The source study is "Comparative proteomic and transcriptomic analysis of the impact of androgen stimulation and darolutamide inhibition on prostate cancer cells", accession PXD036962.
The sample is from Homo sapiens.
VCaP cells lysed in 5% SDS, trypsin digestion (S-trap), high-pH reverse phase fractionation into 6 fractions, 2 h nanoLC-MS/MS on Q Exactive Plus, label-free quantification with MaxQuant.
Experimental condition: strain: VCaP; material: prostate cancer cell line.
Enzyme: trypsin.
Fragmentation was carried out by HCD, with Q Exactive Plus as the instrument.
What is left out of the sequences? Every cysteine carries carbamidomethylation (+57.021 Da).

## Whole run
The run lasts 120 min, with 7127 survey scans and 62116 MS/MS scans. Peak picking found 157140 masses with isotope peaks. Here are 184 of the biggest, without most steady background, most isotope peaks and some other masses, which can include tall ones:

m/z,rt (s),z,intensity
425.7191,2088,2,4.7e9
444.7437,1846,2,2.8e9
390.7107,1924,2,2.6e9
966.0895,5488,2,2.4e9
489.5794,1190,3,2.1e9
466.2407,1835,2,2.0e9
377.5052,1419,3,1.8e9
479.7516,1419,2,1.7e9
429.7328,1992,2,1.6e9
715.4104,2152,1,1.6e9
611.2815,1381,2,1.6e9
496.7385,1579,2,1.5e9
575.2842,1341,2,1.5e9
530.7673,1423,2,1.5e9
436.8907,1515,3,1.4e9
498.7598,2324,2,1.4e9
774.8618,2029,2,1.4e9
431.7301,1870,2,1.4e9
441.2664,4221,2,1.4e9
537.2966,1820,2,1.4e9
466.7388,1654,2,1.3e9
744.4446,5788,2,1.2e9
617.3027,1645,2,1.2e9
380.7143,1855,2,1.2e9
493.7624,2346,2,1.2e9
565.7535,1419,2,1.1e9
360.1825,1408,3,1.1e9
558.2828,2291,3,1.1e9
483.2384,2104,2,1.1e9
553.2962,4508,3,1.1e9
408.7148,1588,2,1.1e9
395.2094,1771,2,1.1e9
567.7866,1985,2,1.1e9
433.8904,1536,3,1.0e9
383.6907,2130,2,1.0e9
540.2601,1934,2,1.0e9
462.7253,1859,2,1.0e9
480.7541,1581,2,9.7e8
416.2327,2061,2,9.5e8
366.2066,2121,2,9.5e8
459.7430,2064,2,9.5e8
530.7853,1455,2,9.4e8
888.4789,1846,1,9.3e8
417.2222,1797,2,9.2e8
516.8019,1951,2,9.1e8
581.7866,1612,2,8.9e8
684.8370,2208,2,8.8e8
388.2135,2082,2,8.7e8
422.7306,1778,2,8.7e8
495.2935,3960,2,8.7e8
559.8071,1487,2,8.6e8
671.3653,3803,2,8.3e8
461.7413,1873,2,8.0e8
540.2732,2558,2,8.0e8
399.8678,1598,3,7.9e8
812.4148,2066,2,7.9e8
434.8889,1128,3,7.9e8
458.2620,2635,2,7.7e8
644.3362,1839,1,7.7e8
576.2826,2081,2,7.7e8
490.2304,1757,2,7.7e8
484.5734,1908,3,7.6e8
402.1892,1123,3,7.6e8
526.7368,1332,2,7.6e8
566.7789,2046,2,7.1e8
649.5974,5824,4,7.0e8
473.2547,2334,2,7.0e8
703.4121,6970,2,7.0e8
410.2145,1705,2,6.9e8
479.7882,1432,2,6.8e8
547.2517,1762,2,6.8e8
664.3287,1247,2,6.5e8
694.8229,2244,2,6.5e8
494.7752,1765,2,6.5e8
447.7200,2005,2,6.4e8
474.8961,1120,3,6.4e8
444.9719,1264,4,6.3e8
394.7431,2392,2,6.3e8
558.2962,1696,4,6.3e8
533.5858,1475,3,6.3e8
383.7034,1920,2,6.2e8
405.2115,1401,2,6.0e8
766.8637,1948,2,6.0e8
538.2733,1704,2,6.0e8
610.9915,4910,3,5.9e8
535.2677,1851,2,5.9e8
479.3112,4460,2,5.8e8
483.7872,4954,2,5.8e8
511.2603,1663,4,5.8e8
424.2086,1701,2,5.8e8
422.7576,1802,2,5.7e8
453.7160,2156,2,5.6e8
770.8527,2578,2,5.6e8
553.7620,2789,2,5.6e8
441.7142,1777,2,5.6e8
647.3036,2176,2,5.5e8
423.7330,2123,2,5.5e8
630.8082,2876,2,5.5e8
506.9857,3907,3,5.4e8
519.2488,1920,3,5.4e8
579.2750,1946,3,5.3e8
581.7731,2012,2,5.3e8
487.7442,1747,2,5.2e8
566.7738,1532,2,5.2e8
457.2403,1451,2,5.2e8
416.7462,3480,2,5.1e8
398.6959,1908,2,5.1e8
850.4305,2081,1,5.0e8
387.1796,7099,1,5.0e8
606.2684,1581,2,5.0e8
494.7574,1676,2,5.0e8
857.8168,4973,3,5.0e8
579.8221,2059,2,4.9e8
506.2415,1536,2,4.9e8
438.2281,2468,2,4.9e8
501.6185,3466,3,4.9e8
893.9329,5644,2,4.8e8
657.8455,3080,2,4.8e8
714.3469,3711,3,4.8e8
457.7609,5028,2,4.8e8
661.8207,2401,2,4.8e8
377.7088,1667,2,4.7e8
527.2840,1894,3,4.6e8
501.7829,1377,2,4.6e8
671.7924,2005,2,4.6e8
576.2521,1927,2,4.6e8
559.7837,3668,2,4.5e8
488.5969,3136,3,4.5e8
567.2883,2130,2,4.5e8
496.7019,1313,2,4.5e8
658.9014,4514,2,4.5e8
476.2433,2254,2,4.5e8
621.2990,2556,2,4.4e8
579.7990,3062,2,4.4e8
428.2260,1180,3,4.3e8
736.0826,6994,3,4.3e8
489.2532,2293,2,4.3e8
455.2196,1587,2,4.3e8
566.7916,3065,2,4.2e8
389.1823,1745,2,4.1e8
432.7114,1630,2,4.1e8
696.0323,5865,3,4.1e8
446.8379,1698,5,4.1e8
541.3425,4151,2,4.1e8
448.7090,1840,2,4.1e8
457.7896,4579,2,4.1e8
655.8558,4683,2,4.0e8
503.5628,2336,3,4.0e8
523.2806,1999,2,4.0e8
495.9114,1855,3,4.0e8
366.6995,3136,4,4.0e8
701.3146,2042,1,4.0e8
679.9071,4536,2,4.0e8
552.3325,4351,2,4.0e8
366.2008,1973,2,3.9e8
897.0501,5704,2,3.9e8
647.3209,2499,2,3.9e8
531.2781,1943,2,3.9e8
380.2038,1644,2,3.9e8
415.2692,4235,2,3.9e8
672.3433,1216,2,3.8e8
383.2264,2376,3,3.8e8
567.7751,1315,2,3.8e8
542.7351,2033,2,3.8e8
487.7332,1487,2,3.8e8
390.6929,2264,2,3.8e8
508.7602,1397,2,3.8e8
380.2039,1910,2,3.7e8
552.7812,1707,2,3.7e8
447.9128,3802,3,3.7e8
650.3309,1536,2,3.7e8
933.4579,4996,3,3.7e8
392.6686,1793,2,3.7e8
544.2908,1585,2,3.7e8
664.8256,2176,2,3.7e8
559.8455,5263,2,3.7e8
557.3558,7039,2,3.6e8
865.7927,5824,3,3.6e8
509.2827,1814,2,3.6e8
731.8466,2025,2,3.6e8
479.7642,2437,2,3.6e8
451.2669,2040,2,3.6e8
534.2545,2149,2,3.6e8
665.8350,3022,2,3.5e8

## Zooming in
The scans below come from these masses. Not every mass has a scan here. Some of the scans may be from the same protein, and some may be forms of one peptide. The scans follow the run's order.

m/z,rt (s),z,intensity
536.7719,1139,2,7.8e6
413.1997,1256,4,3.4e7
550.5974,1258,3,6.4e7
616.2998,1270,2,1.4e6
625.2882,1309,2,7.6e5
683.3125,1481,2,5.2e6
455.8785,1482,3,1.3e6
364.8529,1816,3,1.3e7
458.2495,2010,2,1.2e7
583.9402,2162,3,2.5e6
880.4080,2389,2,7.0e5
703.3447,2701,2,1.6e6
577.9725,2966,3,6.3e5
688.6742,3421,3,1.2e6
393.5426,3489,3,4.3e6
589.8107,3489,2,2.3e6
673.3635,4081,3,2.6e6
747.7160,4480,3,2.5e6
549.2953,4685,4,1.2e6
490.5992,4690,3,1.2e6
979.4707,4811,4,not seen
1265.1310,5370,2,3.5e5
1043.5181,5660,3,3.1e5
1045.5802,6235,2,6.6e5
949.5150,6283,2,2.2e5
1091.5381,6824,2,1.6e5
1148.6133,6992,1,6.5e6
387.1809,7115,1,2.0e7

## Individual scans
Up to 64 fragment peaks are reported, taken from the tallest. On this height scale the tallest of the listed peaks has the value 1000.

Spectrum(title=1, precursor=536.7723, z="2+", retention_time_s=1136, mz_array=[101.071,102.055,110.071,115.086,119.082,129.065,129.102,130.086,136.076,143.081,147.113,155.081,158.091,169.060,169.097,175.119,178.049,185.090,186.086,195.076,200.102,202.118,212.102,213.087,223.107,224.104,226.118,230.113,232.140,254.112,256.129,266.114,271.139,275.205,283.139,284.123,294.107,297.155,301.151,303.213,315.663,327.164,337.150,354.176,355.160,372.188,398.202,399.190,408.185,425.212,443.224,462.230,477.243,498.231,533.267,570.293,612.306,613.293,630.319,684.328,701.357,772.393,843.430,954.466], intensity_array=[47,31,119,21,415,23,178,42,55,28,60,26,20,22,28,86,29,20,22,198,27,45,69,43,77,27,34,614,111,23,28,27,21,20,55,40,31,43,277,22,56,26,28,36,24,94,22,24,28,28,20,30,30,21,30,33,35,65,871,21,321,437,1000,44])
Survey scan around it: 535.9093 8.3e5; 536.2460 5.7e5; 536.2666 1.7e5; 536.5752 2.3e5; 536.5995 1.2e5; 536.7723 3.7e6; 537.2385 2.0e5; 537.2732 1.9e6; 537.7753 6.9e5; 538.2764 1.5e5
Explained peaks:
- 175.119: y1
- 232.140: y2
- 462.230: y4
- 533.267: y5
- 630.319: y6
- 315.663: y6²⁺
- 701.357: y7
- 772.393: y8
- 843.430: y9
- 230.113: b2
- 301.151: b3
- 372.188: b4
- 443.224: b5
- 158.091: y1-NH3
- 612.306: y6-H2O
- 613.293: y6-NH3
- 684.328: y7-NH3
- 954.466: y10-NH3
- 477.243: y10-H2O²⁺
- 212.102: b2-H2O
- 213.087: b2-NH3
- 283.139: b3-H2O
- 284.123: b3-NH3
- 354.176: b4-H2O
- 355.160: b4-NH3
- 425.212: b5-H2O
- 202.118: a2
- 115.086: int(AA-CO)
- 143.081: int(AA)
- 169.097: int(AP)
- 200.102: int(QA)
- 271.139: int(QAA)
- 399.190: int(PATE)
- 101.071: imm Q
- 102.055: imm E
Putative peptide: TQAAAPATEGR, 99%

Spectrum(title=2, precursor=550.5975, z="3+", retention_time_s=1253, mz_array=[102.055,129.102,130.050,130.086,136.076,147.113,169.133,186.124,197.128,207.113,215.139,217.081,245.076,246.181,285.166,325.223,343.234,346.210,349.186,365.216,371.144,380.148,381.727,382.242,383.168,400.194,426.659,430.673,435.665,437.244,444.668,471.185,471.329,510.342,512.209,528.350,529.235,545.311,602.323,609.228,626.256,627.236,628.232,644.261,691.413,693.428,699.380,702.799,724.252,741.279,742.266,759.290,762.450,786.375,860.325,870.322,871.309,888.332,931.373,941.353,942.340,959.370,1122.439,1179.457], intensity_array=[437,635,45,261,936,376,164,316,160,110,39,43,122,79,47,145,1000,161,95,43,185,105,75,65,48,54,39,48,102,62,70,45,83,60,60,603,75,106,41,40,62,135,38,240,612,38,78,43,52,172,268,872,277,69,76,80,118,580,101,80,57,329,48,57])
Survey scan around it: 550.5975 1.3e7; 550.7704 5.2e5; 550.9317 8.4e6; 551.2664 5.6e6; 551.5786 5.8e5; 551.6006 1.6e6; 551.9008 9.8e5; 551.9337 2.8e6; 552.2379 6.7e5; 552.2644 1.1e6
Explained peaks:
- 147.113: y1
- 246.181: y2
- 343.234: y3
- 471.329: y4
- 528.350: y5
- 691.413: y6
- 346.210: y6²⁺
- 762.450: y7
- 381.727: y7²⁺
- 285.166: b2
- 400.194: b3
- 529.235: b4
- 644.261: b5
- 759.290: b6
- 380.148: b6²⁺
- 888.332: b7
- 444.668: b7²⁺
- 959.370: b8
- 1122.439: b9
- 1179.457: b10
- 702.799: b12²⁺
- 129.102: y1-H2O
- 130.086: y1-NH3
- 325.223: y3-H2O
- 437.244: y8-H2O²⁺
- 383.168: b3-NH3
- 512.209: b4-NH3
- 626.256: b5-H2O
- 627.236: b5-NH3
- 741.279: b6-H2O
- 742.266: b6-NH3
- 371.144: b6-H2O²⁺
- 870.322: b7-H2O
- 871.309: b7-NH3
- 435.665: b7-H2O²⁺
- 941.353: b8-H2O
- 942.340: b8-NH3
- 471.185: b8-H2O²⁺
- 931.373: a8
- 169.133: int(PV-CO)
- 186.124: int(GK)
- 197.128: int(PV)
- 217.081: int(DE-CO)
- 245.076: int(DE)
- 349.186: int(YGK)
- 382.242: int(GKPV)
- 102.055: imm E
- 136.076: imm Y
Putative peptide: QRDEDDEAYGKPVK, 99%

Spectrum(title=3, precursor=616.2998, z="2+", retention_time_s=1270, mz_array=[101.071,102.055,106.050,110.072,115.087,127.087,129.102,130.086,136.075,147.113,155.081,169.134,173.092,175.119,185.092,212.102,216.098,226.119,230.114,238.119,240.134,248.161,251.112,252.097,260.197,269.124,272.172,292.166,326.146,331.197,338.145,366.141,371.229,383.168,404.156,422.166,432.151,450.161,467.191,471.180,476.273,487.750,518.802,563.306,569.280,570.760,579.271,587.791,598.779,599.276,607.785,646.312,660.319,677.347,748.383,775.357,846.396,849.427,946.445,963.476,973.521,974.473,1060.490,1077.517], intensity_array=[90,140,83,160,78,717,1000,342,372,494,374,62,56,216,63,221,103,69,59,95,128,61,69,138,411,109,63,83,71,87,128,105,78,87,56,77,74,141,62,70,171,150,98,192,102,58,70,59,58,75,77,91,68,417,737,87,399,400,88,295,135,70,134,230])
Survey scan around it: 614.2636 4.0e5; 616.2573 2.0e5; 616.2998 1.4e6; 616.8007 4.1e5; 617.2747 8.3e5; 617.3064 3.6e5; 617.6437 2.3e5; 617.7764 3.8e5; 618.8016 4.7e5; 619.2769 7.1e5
Explained peaks:
- 147.113: y1
- 260.197: y2
- 476.273: y4
- 563.306: y5
- 677.347: y6
- 748.383: y7
- 849.427: y8
- 963.476: y9
- 1077.517: y10
- 587.791: y11²⁺
- 155.081: b2
- 269.124: b3
- 383.168: b4
- 129.102: y1-H2O
- 130.086: y1-NH3
- 371.229: y3-H2O
- 660.319: y6-NH3
- 946.445: y9-NH3
- 1060.490: y10-NH3
- 579.271: y11-NH3²⁺
- 251.112: b3-H2O
- 252.097: b3-NH3
- 366.141: b4-NH3
- 467.191: b5-NH3
- 127.087: a2
- 607.785: parent-NH3²⁺
- 173.092: int(TA)
- 212.102: int(PN)
- 216.098: int(NT)
- 326.146: int(PNN)
- 102.055: imm E
Putative peptide: GPNNTANSSEIK, 99%

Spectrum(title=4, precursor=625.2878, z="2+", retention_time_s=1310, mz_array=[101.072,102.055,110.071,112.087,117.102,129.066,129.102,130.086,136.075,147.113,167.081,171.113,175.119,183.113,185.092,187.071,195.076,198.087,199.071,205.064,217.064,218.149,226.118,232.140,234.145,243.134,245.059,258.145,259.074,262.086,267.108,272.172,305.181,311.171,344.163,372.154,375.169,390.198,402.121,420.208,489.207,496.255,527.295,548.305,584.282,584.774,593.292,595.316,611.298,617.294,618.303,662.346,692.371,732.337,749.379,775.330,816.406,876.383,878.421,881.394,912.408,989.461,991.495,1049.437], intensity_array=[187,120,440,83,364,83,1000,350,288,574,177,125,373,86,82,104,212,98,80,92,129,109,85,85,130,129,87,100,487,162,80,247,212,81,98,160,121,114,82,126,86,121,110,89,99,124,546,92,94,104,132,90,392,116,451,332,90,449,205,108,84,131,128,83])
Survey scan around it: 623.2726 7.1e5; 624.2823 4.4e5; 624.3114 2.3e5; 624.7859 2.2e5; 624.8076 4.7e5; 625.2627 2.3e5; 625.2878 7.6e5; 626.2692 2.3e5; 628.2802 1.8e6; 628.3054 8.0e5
Explained peaks:
- 147.113: y1
- 218.149: y2
- 305.181: y3
- 420.208: y4
- 548.305: y5
- 662.346: y6
- 749.379: y7
- 878.421: y8
- 991.495: y9
- 496.255: y9²⁺
- 259.074: b2
- 372.154: b3
- 129.102: y1-H2O
- 130.086: y1-NH3
- 195.076: b2-CH4SO
- 881.394: b8-CH4SO
- 344.163: a3
- 593.292: parent-CH4SO²⁺
- 101.072: imm Q
- 102.055: imm E
Putative peptide: (pyro)-QM(ox)LESNKDSAK, 99%

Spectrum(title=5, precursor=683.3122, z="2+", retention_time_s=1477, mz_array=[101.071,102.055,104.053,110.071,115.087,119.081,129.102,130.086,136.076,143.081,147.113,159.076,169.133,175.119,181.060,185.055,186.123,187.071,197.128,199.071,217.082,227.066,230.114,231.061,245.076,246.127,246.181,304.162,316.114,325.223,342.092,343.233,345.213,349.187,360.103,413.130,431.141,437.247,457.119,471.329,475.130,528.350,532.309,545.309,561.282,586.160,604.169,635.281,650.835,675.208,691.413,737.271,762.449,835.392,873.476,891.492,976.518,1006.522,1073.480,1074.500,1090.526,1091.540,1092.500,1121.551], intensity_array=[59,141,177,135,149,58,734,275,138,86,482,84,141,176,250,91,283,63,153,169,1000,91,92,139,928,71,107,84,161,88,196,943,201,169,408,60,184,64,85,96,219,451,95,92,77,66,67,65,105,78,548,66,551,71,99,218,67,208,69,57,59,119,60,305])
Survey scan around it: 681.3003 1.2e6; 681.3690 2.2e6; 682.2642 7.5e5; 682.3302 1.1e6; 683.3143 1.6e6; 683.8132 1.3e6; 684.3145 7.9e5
Relative to scan 2, the neutral mass is about 284.16 Da lighter. Recurring here: that scan's y1, y2, y3, y4, y5, y6 and y7. Moved by the same mass: that scan's b4 to 245.076 (b2 here), b5 to 360.103 (b3 here), b6 to 475.130 (b4 here), b7 to 604.169 (b5 here), b8 to 675.208 (b6 here).
Explained peaks:
- 147.113: y1
- 246.181: y2
- 343.233: y3
- 471.329: y4
- 528.350: y5
- 691.413: y6
- 762.449: y7
- 891.492: y8
- 1006.522: y9
- 1121.551: y10
- 561.282: y10²⁺
- 245.076: b2
- 360.103: b3
- 475.130: b4
- 604.169: b5
- 675.208: b6
- 129.102: y1-H2O
- 130.086: y1-NH3
- 325.223: y3-H2O
- 873.476: y8-H2O
- 437.247: y8-H2O²⁺
- 227.066: b2-H2O
- 342.092: b3-H2O
- 457.119: b4-H2O
- 586.160: b5-H2O
- 217.082: a2
- 169.133: int(PV-CO)
- 186.123: int(GK)
- 197.128: int(PV)
- 231.061: int(DD)
- 316.114: int(DEA)
- 349.187: int(YGK)
- 431.141: int(DDEA)
- 102.055: imm E
- 136.076: imm Y
Putative peptide: DEDDEAYGKPVK, 99%

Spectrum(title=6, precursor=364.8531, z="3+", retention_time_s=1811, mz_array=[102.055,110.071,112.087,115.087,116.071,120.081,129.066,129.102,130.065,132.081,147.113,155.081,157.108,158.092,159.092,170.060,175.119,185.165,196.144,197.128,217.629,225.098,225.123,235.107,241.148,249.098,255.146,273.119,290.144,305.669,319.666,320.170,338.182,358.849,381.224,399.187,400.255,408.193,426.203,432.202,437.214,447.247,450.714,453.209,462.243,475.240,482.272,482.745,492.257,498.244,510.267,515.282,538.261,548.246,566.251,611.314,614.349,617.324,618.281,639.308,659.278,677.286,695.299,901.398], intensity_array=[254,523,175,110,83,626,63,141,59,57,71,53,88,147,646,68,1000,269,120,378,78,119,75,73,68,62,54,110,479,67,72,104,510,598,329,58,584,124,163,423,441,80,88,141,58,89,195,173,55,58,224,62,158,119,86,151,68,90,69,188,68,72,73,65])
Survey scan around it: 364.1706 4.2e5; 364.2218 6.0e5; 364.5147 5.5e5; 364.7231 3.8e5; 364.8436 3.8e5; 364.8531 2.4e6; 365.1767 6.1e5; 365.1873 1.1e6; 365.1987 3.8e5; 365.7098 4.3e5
Explained peaks:
- 175.119: y1
- 290.144: y2
- 437.214: y3
- 566.251: y4
- 695.299: y5
- 426.203: y6²⁺
- 482.745: y7²⁺
- 157.108: y1-H2O
- 158.092: y1-NH3
- 273.119: y2-NH3
- 548.246: y4-H2O
- 677.286: y5-H2O
- 225.123: b2-NH3
- 381.224: b3-NH3
- 510.267: b4-NH3
- 255.146: b4-H2O²⁺
- 639.308: b5-NH3
- 319.666: b5-H2O²⁺
- 901.398: b7-NH3
- 450.714: b7-H2O²⁺
- 358.849: parent-H2O³⁺
- 102.055: imm E
- 112.087: imm R-NH3
- 120.081: imm F
Putative peptide: QLREEFDR, 99%
Likely co-fragmented peptide: HSIHWPCR (3+, m/z 364.84): b2 225.098, b3 338.182, y3 432.202, b4 475.240, y4 618.281

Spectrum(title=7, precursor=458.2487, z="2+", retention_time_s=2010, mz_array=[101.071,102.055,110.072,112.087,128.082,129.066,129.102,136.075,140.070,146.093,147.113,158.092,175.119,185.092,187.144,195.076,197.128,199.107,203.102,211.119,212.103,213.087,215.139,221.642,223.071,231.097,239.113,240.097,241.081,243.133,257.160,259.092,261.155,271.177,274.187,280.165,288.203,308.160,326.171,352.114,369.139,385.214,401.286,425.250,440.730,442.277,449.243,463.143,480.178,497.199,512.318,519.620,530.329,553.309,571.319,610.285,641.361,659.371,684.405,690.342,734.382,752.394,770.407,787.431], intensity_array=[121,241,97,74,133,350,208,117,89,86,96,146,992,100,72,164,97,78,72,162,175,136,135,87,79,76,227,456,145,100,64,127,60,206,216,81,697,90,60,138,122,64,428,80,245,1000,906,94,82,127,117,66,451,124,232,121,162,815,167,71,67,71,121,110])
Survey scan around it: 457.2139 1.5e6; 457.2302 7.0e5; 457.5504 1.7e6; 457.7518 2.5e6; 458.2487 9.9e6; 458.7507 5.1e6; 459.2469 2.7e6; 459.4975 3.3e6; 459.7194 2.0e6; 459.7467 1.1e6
Explained peaks:
- 175.119: y1
- 288.203: y2
- 401.286: y3
- 530.329: y4
- 659.371: y5
- 787.431: y6
- 158.092: y1-NH3
- 271.177: y2-NH3
- 512.318: y4-H2O
- 641.361: y5-H2O
- 770.407: y6-NH3
- 385.214: y6-H2O²⁺
- 239.113: b2-H2O
- 240.097: b2-NH3
- 369.139: b3-NH3
- 497.199: b4-H2O
- 610.285: b5-H2O
- 101.071: a1
- 449.243: parent-H2O²⁺
- 215.139: int(EI-CO)
- 231.097: int(EE-CO)
- 241.081: int(EE-H2O)
- 243.133: int(EI)
- 259.092: int(EE)
- 102.055: imm E
- 112.087: imm R-NH3
Putative peptide: QQEEILR, 99%

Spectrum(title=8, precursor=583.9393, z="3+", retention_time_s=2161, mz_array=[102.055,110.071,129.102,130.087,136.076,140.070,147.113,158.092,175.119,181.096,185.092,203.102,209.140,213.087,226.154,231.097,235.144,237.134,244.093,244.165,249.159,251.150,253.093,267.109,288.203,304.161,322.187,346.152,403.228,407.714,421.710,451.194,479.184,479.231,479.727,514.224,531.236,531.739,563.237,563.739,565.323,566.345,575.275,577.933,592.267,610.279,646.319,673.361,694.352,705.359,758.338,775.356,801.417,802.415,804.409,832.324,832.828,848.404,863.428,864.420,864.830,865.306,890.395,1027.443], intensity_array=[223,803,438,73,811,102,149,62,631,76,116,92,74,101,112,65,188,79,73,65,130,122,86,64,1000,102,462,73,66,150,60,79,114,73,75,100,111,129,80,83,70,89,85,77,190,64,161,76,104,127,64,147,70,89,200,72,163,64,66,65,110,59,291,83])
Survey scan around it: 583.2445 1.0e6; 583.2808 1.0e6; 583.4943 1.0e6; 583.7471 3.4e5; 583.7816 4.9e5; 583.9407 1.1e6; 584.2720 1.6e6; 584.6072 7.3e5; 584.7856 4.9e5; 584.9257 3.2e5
Explained peaks:
- 175.119: y1
- 288.203: y2
- 403.228: y3
- 646.319: y5
- 775.356: y6
- 890.395: y7
- 1027.443: y8
- 514.224: y8²⁺
- 231.097: b2
- 610.279: b5
- 158.092: y1-NH3
- 758.338: y6-NH3
- 213.087: b2-H2O
- 479.184: b4-H2O
- 592.267: b5-H2O
- 705.359: b6-H2O
- 421.710: b7-H2O²⁺
- 102.055: a1
- 203.102: a2
- 577.933: parent-H2O³⁺
- 244.093: int(EN)
- 251.150: int(HL)
- 253.093: int(HD)
- 267.109: int(EH)
- 110.071: imm H
Putative peptide: ETEHLLHDENEDLR, 99%

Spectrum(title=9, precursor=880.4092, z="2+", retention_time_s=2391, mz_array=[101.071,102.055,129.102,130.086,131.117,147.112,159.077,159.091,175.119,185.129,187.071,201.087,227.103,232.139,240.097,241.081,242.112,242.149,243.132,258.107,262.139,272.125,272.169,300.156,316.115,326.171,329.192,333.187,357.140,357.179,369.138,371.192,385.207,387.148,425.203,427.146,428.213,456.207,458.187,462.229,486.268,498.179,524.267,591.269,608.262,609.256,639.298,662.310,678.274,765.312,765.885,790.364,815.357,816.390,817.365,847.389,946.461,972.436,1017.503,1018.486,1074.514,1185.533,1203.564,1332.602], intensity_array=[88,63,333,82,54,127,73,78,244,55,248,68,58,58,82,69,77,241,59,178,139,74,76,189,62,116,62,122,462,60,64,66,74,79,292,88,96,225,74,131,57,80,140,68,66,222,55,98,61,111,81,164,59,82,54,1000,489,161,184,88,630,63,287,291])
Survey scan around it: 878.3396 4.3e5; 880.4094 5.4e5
Explained peaks:
- 175.119: y1
- 232.139: y2
- 333.187: y3
- 462.229: y4
- 591.269: y5
- 662.310: y6
- 790.364: y8
- 847.389: y9
- 946.461: y10
- 1017.503: y11
- 1074.514: y12
- 1203.564: y13
- 1332.602: y14
- 187.071: b2
- 300.156: b3
- 428.213: b4
- 1185.533: y13-H2O
- 159.077: a2
- 201.087: int(AE)
- 240.097: int(QE-H2O)
- 242.149: int(LQ)
- 243.132: int(EL)
- 258.107: int(QE)
- 272.125: int(AAE)
- 316.115: int(EEG)
- 357.179: int(EGAV)
- 369.138: int(QEE-H2O)
- 371.192: int(ELQ)
- 387.148: int(QEE)
- 101.071: imm Q
- 102.055: imm E
Putative peptide: GELQEEGAVGGAAEETGR, 99%

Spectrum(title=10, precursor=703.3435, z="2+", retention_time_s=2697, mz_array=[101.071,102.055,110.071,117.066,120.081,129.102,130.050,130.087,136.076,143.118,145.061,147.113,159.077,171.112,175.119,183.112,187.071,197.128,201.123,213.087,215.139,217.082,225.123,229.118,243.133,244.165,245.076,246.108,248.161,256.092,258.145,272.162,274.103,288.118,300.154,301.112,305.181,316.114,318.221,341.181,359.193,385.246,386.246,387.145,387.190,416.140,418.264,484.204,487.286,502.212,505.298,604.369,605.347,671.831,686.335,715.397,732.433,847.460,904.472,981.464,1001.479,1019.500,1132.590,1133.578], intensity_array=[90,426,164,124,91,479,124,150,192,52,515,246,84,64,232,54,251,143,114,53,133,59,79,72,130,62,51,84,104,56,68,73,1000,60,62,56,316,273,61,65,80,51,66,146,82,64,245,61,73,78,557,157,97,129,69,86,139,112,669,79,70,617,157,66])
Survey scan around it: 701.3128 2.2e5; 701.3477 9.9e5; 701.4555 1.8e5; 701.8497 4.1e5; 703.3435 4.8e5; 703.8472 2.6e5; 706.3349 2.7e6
Explained peaks:
- 147.113: y1
- 248.161: y2
- 305.181: y3
- 418.264: y4
- 505.298: y5
- 604.369: y6
- 732.433: y7
- 847.460: y8
- 904.472: y9
- 1019.500: y10
- 1132.590: y11
- 145.061: b2
- 274.103: b3
- 387.190: b4
- 502.212: b5
- 129.102: y1-H2O
- 130.087: y1-NH3
- 487.286: y5-H2O
- 715.397: y7-NH3
- 1001.479: y10-H2O
- 256.092: b3-H2O
- 484.204: b5-H2O
- 117.066: a2
- 246.108: a3
- 359.193: a4
- 143.118: int(LG-CO)
- 159.077: int(GT)
- 171.112: int(LG)
- 183.112: int(SL-H2O)
- 187.071: int(GE)
- 201.123: int(SL)
- 215.139: int(EL-CO)
- 225.123: int(EL-H2O)
- 229.118: int(LN(deam))
- 243.133: int(EL)
- 258.145: int(SLG)
- 272.162: int(LGT)
- 300.154: int(GEL)
- 301.112: int(GDQ)
- 416.140: int(N(deam)GDQ)
- 101.071: imm Q
- 102.055: imm E
Putative peptide: SGELN(deam)GDQVSLGTK, 99%

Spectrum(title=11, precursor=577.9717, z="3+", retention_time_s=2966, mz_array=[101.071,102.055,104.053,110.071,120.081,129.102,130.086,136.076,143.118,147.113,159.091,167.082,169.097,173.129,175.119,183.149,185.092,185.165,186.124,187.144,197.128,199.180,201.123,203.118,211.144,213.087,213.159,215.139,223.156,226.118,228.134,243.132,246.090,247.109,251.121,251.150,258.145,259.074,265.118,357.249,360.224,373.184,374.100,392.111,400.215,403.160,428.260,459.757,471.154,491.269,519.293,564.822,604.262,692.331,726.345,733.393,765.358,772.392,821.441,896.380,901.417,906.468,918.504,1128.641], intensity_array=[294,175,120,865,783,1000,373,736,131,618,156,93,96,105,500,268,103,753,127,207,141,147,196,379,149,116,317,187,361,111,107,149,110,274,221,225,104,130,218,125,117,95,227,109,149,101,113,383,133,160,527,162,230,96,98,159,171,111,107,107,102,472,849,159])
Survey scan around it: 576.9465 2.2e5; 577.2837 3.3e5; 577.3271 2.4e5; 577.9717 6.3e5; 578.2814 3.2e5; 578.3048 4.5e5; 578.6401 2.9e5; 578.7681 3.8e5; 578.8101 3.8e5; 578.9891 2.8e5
Explained peaks:
- 147.113: y1
- 519.293: y4
- 821.441: y7
- 918.504: y8
- 459.757: y8²⁺
- 1128.641: y10
- 564.822: y10²⁺
- 213.159: b2
- 604.262: b5
- 129.102: y1-H2O
- 130.086: y1-NH3
- 258.145: y2-NH3
- 185.165: a2
- 373.184: int(PFQ)
- 374.100: int(EM(ox)D-H2O)
- 392.111: int(EM(ox)D)
- 101.071: imm Q
- 102.055: imm E
- 104.053: imm M
- 120.081: imm F
Putative peptide: VLEM(ox)DPLPSSKPFQK, 90%

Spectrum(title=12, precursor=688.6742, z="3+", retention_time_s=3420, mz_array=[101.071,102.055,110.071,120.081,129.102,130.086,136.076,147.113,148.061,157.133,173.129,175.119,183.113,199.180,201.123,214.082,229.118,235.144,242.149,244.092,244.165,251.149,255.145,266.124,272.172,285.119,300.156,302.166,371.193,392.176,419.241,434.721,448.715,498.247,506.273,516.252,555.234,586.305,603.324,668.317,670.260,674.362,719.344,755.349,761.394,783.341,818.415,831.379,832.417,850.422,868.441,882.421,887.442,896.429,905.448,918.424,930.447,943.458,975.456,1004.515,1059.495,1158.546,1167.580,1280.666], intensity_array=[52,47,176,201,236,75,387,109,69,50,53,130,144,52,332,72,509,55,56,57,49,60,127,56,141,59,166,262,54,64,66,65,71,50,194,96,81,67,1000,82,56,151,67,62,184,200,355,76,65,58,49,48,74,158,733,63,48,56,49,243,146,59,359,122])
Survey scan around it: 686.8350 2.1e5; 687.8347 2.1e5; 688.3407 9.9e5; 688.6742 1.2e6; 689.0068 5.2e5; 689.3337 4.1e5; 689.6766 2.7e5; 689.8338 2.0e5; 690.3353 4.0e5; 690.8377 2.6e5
Explained peaks:
- 175.119: y1
- 272.172: y2
- 1280.666: y13
- 850.422: y18²⁺
- 896.429: b19²⁺
- 255.145: y2-NH3
- 136.076: imm Y
Putative peptide: LYSSGSSTPTGLAGGSRDPPR isolated at M+1, 55%; else LSYSGSSTPTGLAGGSRDPPR isolated at M+1, 5%

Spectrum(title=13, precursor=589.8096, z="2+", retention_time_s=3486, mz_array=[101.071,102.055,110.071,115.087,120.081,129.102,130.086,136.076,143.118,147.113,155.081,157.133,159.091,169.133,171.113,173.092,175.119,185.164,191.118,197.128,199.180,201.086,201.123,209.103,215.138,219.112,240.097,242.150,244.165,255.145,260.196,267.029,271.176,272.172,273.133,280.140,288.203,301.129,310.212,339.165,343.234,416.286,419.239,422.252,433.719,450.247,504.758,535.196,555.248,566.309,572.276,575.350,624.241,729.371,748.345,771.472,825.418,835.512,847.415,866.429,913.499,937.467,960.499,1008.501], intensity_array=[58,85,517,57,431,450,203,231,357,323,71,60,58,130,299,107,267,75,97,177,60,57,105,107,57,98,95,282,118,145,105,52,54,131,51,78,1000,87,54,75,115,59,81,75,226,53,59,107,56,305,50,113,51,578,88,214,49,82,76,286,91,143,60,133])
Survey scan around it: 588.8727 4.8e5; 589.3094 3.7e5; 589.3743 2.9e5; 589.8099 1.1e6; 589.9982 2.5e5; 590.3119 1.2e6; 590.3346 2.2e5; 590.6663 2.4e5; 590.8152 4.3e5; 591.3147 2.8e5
Explained peaks:
- 175.119: y1
- 272.172: y2
- 419.239: y3
- 566.309: y4
- 729.371: y5
- 866.429: y6
- 433.719: y6²⁺
- 937.467: y7
- 1008.501: y8
- 504.758: y8²⁺
- 171.113: b2
- 242.150: b3
- 450.247: b5
- 255.145: y2-NH3
- 143.118: a2
- 422.252: a5
- 209.103: int(AH)
- 273.133: int(HY-CO)
- 280.140: int(AAH)
- 301.129: int(HY)
- 110.071: imm H
- 120.081: imm F
- 136.076: imm Y
Putative peptide: GLAAHYFFPR, 99%

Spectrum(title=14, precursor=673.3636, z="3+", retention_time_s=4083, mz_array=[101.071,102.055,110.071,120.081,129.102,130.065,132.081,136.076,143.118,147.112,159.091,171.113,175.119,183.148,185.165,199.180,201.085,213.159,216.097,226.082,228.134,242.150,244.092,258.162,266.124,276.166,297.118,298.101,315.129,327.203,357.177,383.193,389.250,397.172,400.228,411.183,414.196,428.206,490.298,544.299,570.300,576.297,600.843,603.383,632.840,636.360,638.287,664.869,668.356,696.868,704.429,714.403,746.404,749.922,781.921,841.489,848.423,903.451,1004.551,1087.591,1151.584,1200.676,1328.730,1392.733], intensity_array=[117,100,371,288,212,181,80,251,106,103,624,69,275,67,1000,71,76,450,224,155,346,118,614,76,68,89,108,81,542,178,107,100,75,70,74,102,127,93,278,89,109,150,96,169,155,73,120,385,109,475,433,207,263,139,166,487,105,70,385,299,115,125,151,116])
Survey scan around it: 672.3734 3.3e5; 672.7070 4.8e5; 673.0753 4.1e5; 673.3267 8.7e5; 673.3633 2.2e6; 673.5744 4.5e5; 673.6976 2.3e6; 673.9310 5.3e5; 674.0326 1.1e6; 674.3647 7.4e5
Explained peaks:
- 175.119: y1
- 276.166: y2
- 389.250: y3
- 490.298: y4
- 603.383: y5
- 704.429: y6
- 841.489: y7
- 1004.551: y8
- 1151.584: y9
- 576.297: y9²⁺
- 632.840: y10²⁺
- 668.356: y11²⁺
- 1392.733: y12
- 696.868: y12²⁺
- 746.404: y13²⁺
- 781.921: y14²⁺
- 213.159: b2
- 327.203: b3
- 1087.591: y9-CH4SO
- 544.299: y9-CH4SO²⁺
- 1200.676: y10-CH4SO
- 600.843: y10-CH4SO²⁺
- 636.360: y11-CH4SO²⁺
- 1328.730: y12-CH4SO
- 664.869: y12-CH4SO²⁺
- 714.403: y13-CH4SO²⁺
- 749.922: y14-CH4SO²⁺
- 185.165: a2
- 143.118: int(AV-CO)
- 171.113: int(AV)
- 201.085: int(EA)
- 216.097: int(NE-CO)
- 226.082: int(NE-H2O)
- 228.134: int(LN)
- 242.150: int(GAL)
- 244.092: int(NE)
- 297.118: int(NEA-H2O)
- 315.129: int(NEA)
- 357.177: int(LNE)
- 414.196: int(NEAV)
- 102.055: imm E
- 110.071: imm H
- 136.076: imm Y
Putative peptide: VLNEAVGALM(ox)YHTITLTR, 99%

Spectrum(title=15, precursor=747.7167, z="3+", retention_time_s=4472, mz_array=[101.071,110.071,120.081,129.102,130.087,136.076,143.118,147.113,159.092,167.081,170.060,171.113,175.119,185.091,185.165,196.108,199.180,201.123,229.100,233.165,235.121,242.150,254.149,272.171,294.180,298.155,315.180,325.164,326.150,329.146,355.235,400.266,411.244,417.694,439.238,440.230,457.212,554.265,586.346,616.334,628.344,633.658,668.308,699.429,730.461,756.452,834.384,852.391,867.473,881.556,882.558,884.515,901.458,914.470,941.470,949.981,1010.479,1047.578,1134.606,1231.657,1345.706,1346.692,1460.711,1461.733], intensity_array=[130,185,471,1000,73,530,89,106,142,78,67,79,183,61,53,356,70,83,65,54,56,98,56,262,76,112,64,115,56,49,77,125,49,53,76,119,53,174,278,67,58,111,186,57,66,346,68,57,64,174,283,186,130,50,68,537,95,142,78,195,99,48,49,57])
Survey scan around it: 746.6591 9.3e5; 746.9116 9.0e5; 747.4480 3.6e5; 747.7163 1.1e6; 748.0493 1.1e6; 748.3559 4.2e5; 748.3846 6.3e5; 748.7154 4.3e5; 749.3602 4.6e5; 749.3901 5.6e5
Explained peaks: no ion series assigned
Putative peptide: no peptide assigned

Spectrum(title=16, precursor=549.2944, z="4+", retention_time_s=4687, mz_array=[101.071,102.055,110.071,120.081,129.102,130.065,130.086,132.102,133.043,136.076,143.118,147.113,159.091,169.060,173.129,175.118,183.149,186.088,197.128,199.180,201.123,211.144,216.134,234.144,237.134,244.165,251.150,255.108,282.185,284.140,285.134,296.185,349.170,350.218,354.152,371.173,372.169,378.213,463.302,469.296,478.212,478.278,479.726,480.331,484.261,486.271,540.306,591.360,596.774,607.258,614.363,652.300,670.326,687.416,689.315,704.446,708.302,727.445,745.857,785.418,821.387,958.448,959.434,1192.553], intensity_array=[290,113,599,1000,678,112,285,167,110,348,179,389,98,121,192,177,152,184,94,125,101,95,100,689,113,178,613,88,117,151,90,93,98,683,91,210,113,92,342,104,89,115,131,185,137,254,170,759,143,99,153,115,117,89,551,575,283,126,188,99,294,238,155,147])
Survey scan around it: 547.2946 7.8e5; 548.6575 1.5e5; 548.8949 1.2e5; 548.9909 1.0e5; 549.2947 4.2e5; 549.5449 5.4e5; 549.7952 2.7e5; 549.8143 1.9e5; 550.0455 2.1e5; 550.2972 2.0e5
Explained peaks:
- 147.113: y1
- 234.144: y2
- 349.170: y3
- 478.212: y4
- 607.258: y5
- 708.302: y6
- 821.387: y7
- 958.448: y8
- 479.726: y8²⁺
- 1192.553: y10
- 596.774: y10²⁺
- 689.315: y12²⁺
- 745.857: y13²⁺
- 251.150: b2
- 350.218: b3
- 463.302: b4
- 591.360: b5
- 296.185: b5²⁺
- 704.446: b6
- 129.102: y1-H2O
- 130.086: y1-NH3
- 216.134: y2-H2O
- 652.300: y11-NH3²⁺
- 687.416: b6-NH3
- 186.088: int(GQ)
- 237.134: int(HV)
- 285.134: int(FH)
- 372.169: int(SFH)
- 478.278: int(HVLQ)
- 101.071: imm Q
- 102.055: imm E
- 110.071: imm H
- 120.081: imm F
Putative peptide: IHVLQILGQSFHLTEEDSK, 99%

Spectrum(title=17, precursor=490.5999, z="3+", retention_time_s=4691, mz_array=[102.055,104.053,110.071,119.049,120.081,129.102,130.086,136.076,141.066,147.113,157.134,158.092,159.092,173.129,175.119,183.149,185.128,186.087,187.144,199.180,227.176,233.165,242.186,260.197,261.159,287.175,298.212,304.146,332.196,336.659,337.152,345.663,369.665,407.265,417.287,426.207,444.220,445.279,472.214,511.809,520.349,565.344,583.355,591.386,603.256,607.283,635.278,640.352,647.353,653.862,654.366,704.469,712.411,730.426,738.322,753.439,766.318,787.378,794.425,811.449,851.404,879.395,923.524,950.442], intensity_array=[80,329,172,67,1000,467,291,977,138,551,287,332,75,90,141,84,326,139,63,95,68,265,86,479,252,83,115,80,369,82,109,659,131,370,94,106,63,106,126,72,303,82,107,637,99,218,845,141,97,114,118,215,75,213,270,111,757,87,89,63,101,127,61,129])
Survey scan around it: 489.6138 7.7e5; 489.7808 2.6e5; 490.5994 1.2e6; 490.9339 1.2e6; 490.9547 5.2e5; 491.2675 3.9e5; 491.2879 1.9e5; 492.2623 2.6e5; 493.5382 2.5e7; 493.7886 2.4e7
Explained peaks:
- 147.113: y1
- 260.197: y2
- 407.265: y3
- 520.349: y4
- 591.386: y5
- 704.469: y6
- 653.862: y11²⁺
- 635.278: b5
- 766.318: b6
- 879.395: b7
- 950.442: b8
- 129.102: y1-H2O
- 130.086: y1-NH3
- 242.186: y2-H2O
- 607.283: a5
- 738.322: a6
- 851.404: a7
- 157.134: int(LA-CO)
- 185.128: int(LA)
- 233.165: int(LF-CO)
- 261.159: int(LF)
- 298.212: int(LAL)
- 332.196: int(ALF)
- 445.279: int(LALF)
- 472.214: int(GREE)
- 102.055: imm E
- 104.053: imm M
- 120.081: imm F
- 136.076: imm Y
- 654.366: y11²⁺ iso1
Putative peptide: YGREEMLALFLK, 99%

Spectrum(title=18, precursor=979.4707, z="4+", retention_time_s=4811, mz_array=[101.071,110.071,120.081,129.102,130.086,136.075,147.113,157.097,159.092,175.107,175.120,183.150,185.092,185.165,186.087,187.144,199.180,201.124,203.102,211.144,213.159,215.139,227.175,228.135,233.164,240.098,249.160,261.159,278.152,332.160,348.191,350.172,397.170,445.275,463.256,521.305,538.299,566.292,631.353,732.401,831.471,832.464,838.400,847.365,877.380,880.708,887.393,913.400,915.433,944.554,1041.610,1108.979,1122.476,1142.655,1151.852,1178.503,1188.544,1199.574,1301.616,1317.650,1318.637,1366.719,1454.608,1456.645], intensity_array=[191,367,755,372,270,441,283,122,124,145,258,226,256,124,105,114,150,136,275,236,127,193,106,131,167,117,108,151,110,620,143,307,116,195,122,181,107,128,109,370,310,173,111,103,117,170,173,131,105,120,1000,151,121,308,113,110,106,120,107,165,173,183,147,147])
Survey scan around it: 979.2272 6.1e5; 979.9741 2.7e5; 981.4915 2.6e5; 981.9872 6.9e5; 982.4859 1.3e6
Explained peaks:
- 147.113: y1
- 445.275: y5
- 631.353: y6
- 732.401: y7
- 831.471: y8
- 944.554: y9
- 1041.610: y10
- 521.305: y10²⁺
- 1142.655: y11
- 203.102: b2
- 350.172: b3
- 463.256: b4
- 1454.608: b13
- 1122.476: b21²⁺
- 1199.574: b34³⁺
- 129.102: y1-H2O
- 130.086: y1-NH3
- 185.092: b2-H2O
- 332.160: b3-H2O
- 175.107: a2
- 183.150: int(PL-CO)
- 185.165: int(LV-CO)
- 186.087: int(GAG)
- 187.144: int(TL-CO)
- 201.124: int(VT)
- 211.144: int(PL)
- 213.159: int(LV)
- 215.139: int(TL)
- 233.164: int(FI-CO)
- 261.159: int(FI)
- 110.071: imm H
- 120.081: imm F
- 159.092: imm W
Putative peptide: TTFIFTSDHGMTDWGSHGAGHPSETLTPLVTWGAGIK isolated at M+2, 90%

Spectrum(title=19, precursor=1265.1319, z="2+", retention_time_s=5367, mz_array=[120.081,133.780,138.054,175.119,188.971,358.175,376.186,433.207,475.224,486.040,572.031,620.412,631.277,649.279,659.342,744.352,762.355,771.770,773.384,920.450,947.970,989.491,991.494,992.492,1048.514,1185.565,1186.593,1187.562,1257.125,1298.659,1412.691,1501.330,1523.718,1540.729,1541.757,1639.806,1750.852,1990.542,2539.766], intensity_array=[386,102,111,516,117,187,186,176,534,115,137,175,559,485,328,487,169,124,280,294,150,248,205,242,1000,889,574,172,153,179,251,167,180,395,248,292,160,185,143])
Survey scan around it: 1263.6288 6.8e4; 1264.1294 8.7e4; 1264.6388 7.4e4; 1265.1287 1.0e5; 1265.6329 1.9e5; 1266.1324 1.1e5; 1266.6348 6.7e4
Explained peaks:
- 175.119: y1
- 475.224: y5
- 659.342: y7
- 773.384: y8
- 920.450: y9
- 991.494: y10
- 1048.514: y11
- 1185.565: y12
- 1298.659: y13
- 1412.691: y14
- 1540.729: y15
- 1639.806: y16
- 376.186: b3
- 433.207: b4
- 649.279: b6
- 762.355: b7
- 989.491: b9
- 1523.718: y15-NH3
- 1750.852: y17-NH3
- 358.175: b3-H2O
- 631.277: b6-H2O
- 744.352: b7-H2O
- 120.081: imm F
- 992.492: y10 iso1
Putative peptide: (fo)-LSFGDTLQVQNIHGAFNALGGADR, 90%

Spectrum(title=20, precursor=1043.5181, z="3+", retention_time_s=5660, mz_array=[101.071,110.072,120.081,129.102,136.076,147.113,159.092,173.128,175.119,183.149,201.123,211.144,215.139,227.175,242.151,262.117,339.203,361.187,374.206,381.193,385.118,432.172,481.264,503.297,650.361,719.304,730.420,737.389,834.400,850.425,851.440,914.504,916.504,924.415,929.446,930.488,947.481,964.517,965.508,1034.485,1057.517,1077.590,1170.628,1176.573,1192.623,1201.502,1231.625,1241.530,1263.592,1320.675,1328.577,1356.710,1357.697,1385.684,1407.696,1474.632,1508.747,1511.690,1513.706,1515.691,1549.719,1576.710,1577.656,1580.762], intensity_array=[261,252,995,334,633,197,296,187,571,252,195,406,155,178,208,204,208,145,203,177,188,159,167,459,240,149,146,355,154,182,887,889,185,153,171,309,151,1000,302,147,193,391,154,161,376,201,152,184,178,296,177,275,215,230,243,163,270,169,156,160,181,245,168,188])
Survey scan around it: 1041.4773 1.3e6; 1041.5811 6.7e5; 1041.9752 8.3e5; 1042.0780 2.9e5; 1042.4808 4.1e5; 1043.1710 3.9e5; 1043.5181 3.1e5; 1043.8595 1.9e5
Explained peaks:
- 175.119: y1
- 503.297: y4
- 650.361: y5
- 737.389: y6
- 851.440: y7
- 964.517: y8
- 1077.590: y9
- 1192.623: y10
- 1320.675: y11
- 1407.696: y12
- 1508.747: y13
- 719.304: b6
- 929.446: b8
- 1057.517: b9
- 1385.684: b12
- 834.400: y7-NH3
- 947.481: y8-NH3
- 173.128: int(SL-CO)
- 183.149: int(PI-CO)
- 201.123: int(SL)
- 211.144: int(PI)
- 227.175: int(II)
- 339.203: int(PIQ)
- 432.172: int(TSQD)
- 101.071: imm Q
- 110.072: imm H
- 120.081: imm F
- 136.076: imm Y
Putative peptide: YYHGPTPIQSLQYATSQDIINSFQSIR isolated at M+1, 55%; else YYHGPTPIQSLQ(deam)YATSQDIINSFQSIR, 25%

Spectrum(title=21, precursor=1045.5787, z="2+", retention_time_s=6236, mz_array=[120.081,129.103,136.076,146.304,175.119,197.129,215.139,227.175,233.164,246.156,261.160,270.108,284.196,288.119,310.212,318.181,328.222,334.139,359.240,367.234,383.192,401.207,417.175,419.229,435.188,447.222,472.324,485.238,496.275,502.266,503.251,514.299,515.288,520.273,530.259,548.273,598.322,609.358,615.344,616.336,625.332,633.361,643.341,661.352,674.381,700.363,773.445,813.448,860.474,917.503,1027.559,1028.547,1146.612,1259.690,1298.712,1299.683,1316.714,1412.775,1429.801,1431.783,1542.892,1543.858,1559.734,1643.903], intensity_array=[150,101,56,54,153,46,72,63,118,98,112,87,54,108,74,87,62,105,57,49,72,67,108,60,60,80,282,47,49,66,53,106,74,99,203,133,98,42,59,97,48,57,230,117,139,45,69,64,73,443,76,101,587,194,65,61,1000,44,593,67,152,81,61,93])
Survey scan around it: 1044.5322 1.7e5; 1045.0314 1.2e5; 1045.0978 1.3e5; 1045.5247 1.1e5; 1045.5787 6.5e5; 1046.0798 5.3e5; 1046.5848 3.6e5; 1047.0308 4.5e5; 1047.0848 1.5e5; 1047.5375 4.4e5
Explained peaks:
- 175.119: y1
- 246.156: y2
- 359.240: y3
- 472.324: y4
- 674.381: y6
- 773.445: y7
- 860.474: y8
- 917.503: y9
- 1146.612: y11
- 1259.690: y12
- 1316.714: y13
- 1429.801: y14
- 1542.892: y15
- 261.160: b2
- 318.181: b3
- 447.222: b4
- 548.273: b5
- 661.352: b6
- 1027.559: y10-H2O
- 1028.547: y10-NH3
- 1298.712: y13-H2O
- 1412.775: y14-NH3
- 530.259: b5-H2O
- 643.341: b6-H2O
- 813.448: b8-H2O
- 1299.683: b13-H2O
- 233.164: a2
- 419.229: a4
- 520.273: a5
- 633.361: a6
- 197.129: int(TI-H2O)
- 215.139: int(TI)
- 227.175: int(IL)
- 270.108: int(GET-H2O)
- 284.196: int(ILG)
- 288.119: int(GET)
- 310.212: int(TIL-H2O)
- 328.222: int(TIL)
- 334.139: int(FGE)
- 435.188: int(FGET)
- 120.081: imm F
Putative peptide: LFGETILGLTQGSVSDLLAR, 99%

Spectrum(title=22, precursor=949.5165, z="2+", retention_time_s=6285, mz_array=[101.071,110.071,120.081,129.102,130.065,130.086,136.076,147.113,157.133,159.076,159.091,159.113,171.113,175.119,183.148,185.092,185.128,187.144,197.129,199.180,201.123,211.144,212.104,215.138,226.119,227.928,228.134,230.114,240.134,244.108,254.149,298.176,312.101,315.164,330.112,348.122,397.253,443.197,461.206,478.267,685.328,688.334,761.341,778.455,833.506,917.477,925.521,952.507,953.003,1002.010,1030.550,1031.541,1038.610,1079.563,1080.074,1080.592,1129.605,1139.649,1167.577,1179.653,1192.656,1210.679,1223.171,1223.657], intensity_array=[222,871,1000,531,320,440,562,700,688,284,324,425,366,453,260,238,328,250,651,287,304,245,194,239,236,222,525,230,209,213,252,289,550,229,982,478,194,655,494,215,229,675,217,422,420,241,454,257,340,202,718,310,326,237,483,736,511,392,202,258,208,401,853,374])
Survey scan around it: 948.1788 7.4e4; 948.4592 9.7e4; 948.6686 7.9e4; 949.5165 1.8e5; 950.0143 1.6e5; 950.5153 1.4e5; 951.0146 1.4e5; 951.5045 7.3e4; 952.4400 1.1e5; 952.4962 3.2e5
Explained peaks:
- 147.113: y1
- 397.253: y3
- 778.455: y7
- 925.521: y8
- 1038.610: y9
- 1139.649: y10
- 1210.679: y11
- 348.122: b3
- 461.206: b4
- 688.334: b6
- 129.102: y1-H2O
- 130.086: y1-NH3
- 330.112: b3-H2O
- 443.197: b4-H2O
- 315.164: int(SLN)
- 110.071: imm H
- 120.081: imm F
Putative peptide: (fo)-MTSLNLATIFGPNLLHK, 90%

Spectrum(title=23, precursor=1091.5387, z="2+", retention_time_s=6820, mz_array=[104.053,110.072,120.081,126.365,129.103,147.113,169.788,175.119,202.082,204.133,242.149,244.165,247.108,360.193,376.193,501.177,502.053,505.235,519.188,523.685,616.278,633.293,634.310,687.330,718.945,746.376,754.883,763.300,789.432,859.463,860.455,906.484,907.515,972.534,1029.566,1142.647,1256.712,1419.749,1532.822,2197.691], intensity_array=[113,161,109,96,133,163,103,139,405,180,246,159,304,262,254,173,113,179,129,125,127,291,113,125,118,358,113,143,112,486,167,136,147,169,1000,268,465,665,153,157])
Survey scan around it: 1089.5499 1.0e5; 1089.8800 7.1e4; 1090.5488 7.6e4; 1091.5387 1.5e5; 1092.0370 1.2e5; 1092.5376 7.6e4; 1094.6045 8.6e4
Explained peaks:
- 175.119: y1
- 376.193: y3
- 505.235: y4
- 633.293: y5
- 746.376: y6
- 859.463: y7
- 972.534: y8
- 1029.566: y9
- 1142.647: y10
- 1419.749: y12
- 1532.822: y13
- 202.082: b2
- 519.188: b5
- 763.300: b7
- 501.177: b5-H2O
- 242.149: int(LQ)
- 104.053: imm M
Putative peptide: SNMADMLYNLGLLLQENSR, 99%

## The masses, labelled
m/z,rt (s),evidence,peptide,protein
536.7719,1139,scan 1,TQAAAPATEGR,ARHGAP6
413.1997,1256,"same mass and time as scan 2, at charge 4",QRDEDDEAYGKPVK,SLC44A4
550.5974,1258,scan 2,QRDEDDEAYGKPVK,SLC44A4
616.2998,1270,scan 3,GPNNTANSSEIK,ZNF800
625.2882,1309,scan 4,(pyro)-QM(ox)LESNKDSAK,AP3B1
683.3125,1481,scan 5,DEDDEAYGKPVK,SLC44A4
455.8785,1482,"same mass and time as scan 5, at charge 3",DEDDEAYGKPVK,SLC44A4
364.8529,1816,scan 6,QLREEFDR,ARHGAP6
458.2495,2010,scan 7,QQEEILR,GIGYF2 (or a close relative)
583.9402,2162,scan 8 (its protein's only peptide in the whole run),ETEHLLHDENEDLR,MTRF1L (rests on one peptide)
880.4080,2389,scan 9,GELQEEGAVGGAAEETGR,PCNX3
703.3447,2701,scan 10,SGELN(deam)GDQVSLGTK,CUSTOS
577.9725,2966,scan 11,VLEM(ox)DPLPSSKPFQK,STRBP
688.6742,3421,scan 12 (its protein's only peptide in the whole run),LYSSGSSTPTGLAGGSRDPPR isolated at M+1 (uncertain),"SIPA1L3, if the peptide is right (rests on one peptide)"
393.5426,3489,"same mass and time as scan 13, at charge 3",GLAAHYFFPR,AP3B1
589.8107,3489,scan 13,GLAAHYFFPR,AP3B1
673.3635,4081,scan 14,VLNEAVGALM(ox)YHTITLTR,CTBP1
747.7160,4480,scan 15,unknown,-
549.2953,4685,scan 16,IHVLQILGQSFHLTEEDSK,NBAS
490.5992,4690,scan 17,YGREEMLALFLK,GIGYF2
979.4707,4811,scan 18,TTFIFTSDHGMTDWGSHGAGHPSETLTPLVTWGAGIK isolated at M+2,PIGN
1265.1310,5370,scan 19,(fo)-LSFGDTLQVQNIHGAFNALGGADR,ERGIC1
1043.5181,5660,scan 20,YYHGPTPIQSLQYATSQDIINSFQSIR isolated at M+1 (uncertain),"GTF2H1, if the peptide is right"
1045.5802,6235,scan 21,LFGETILGLTQGSVSDLLAR,CUX1
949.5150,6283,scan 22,(fo)-MTSLNLATIFGPNLLHK,ARHGAP6
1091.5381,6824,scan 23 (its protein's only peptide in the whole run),SNMADMLYNLGLLLQENSR,TMTC2 (rests on one peptide)
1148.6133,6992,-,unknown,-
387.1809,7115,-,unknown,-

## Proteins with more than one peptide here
- Scans 1, 6 and 22: 3 peptides of Rho GTPase-activating protein 6 (ARHGAP6, O43182). These scans cover residues 443-450, 549-565 and 800-810 of its 974 residues.
- Scans 2 and 5: 2 peptides of Choline transporter-like protein 4 (SLC44A4, Q53GD3). These scans cover residues 5-18 of its 710 residues.
- Scans 4 and 13: 2 peptides of AP-3 complex subunit beta-1 (AP3B1, O00203). These scans cover residues 49-59 and 881-890 of its 1094 residues.
- Scans 7 and 17: 2 peptides of GRB10-interacting GYF protein 2 (GIGYF2, Q6Y7W6). These scans cover residues 43-54 and 764-770 of its 1299 residues. 1 of the peptides could also come from a close relative.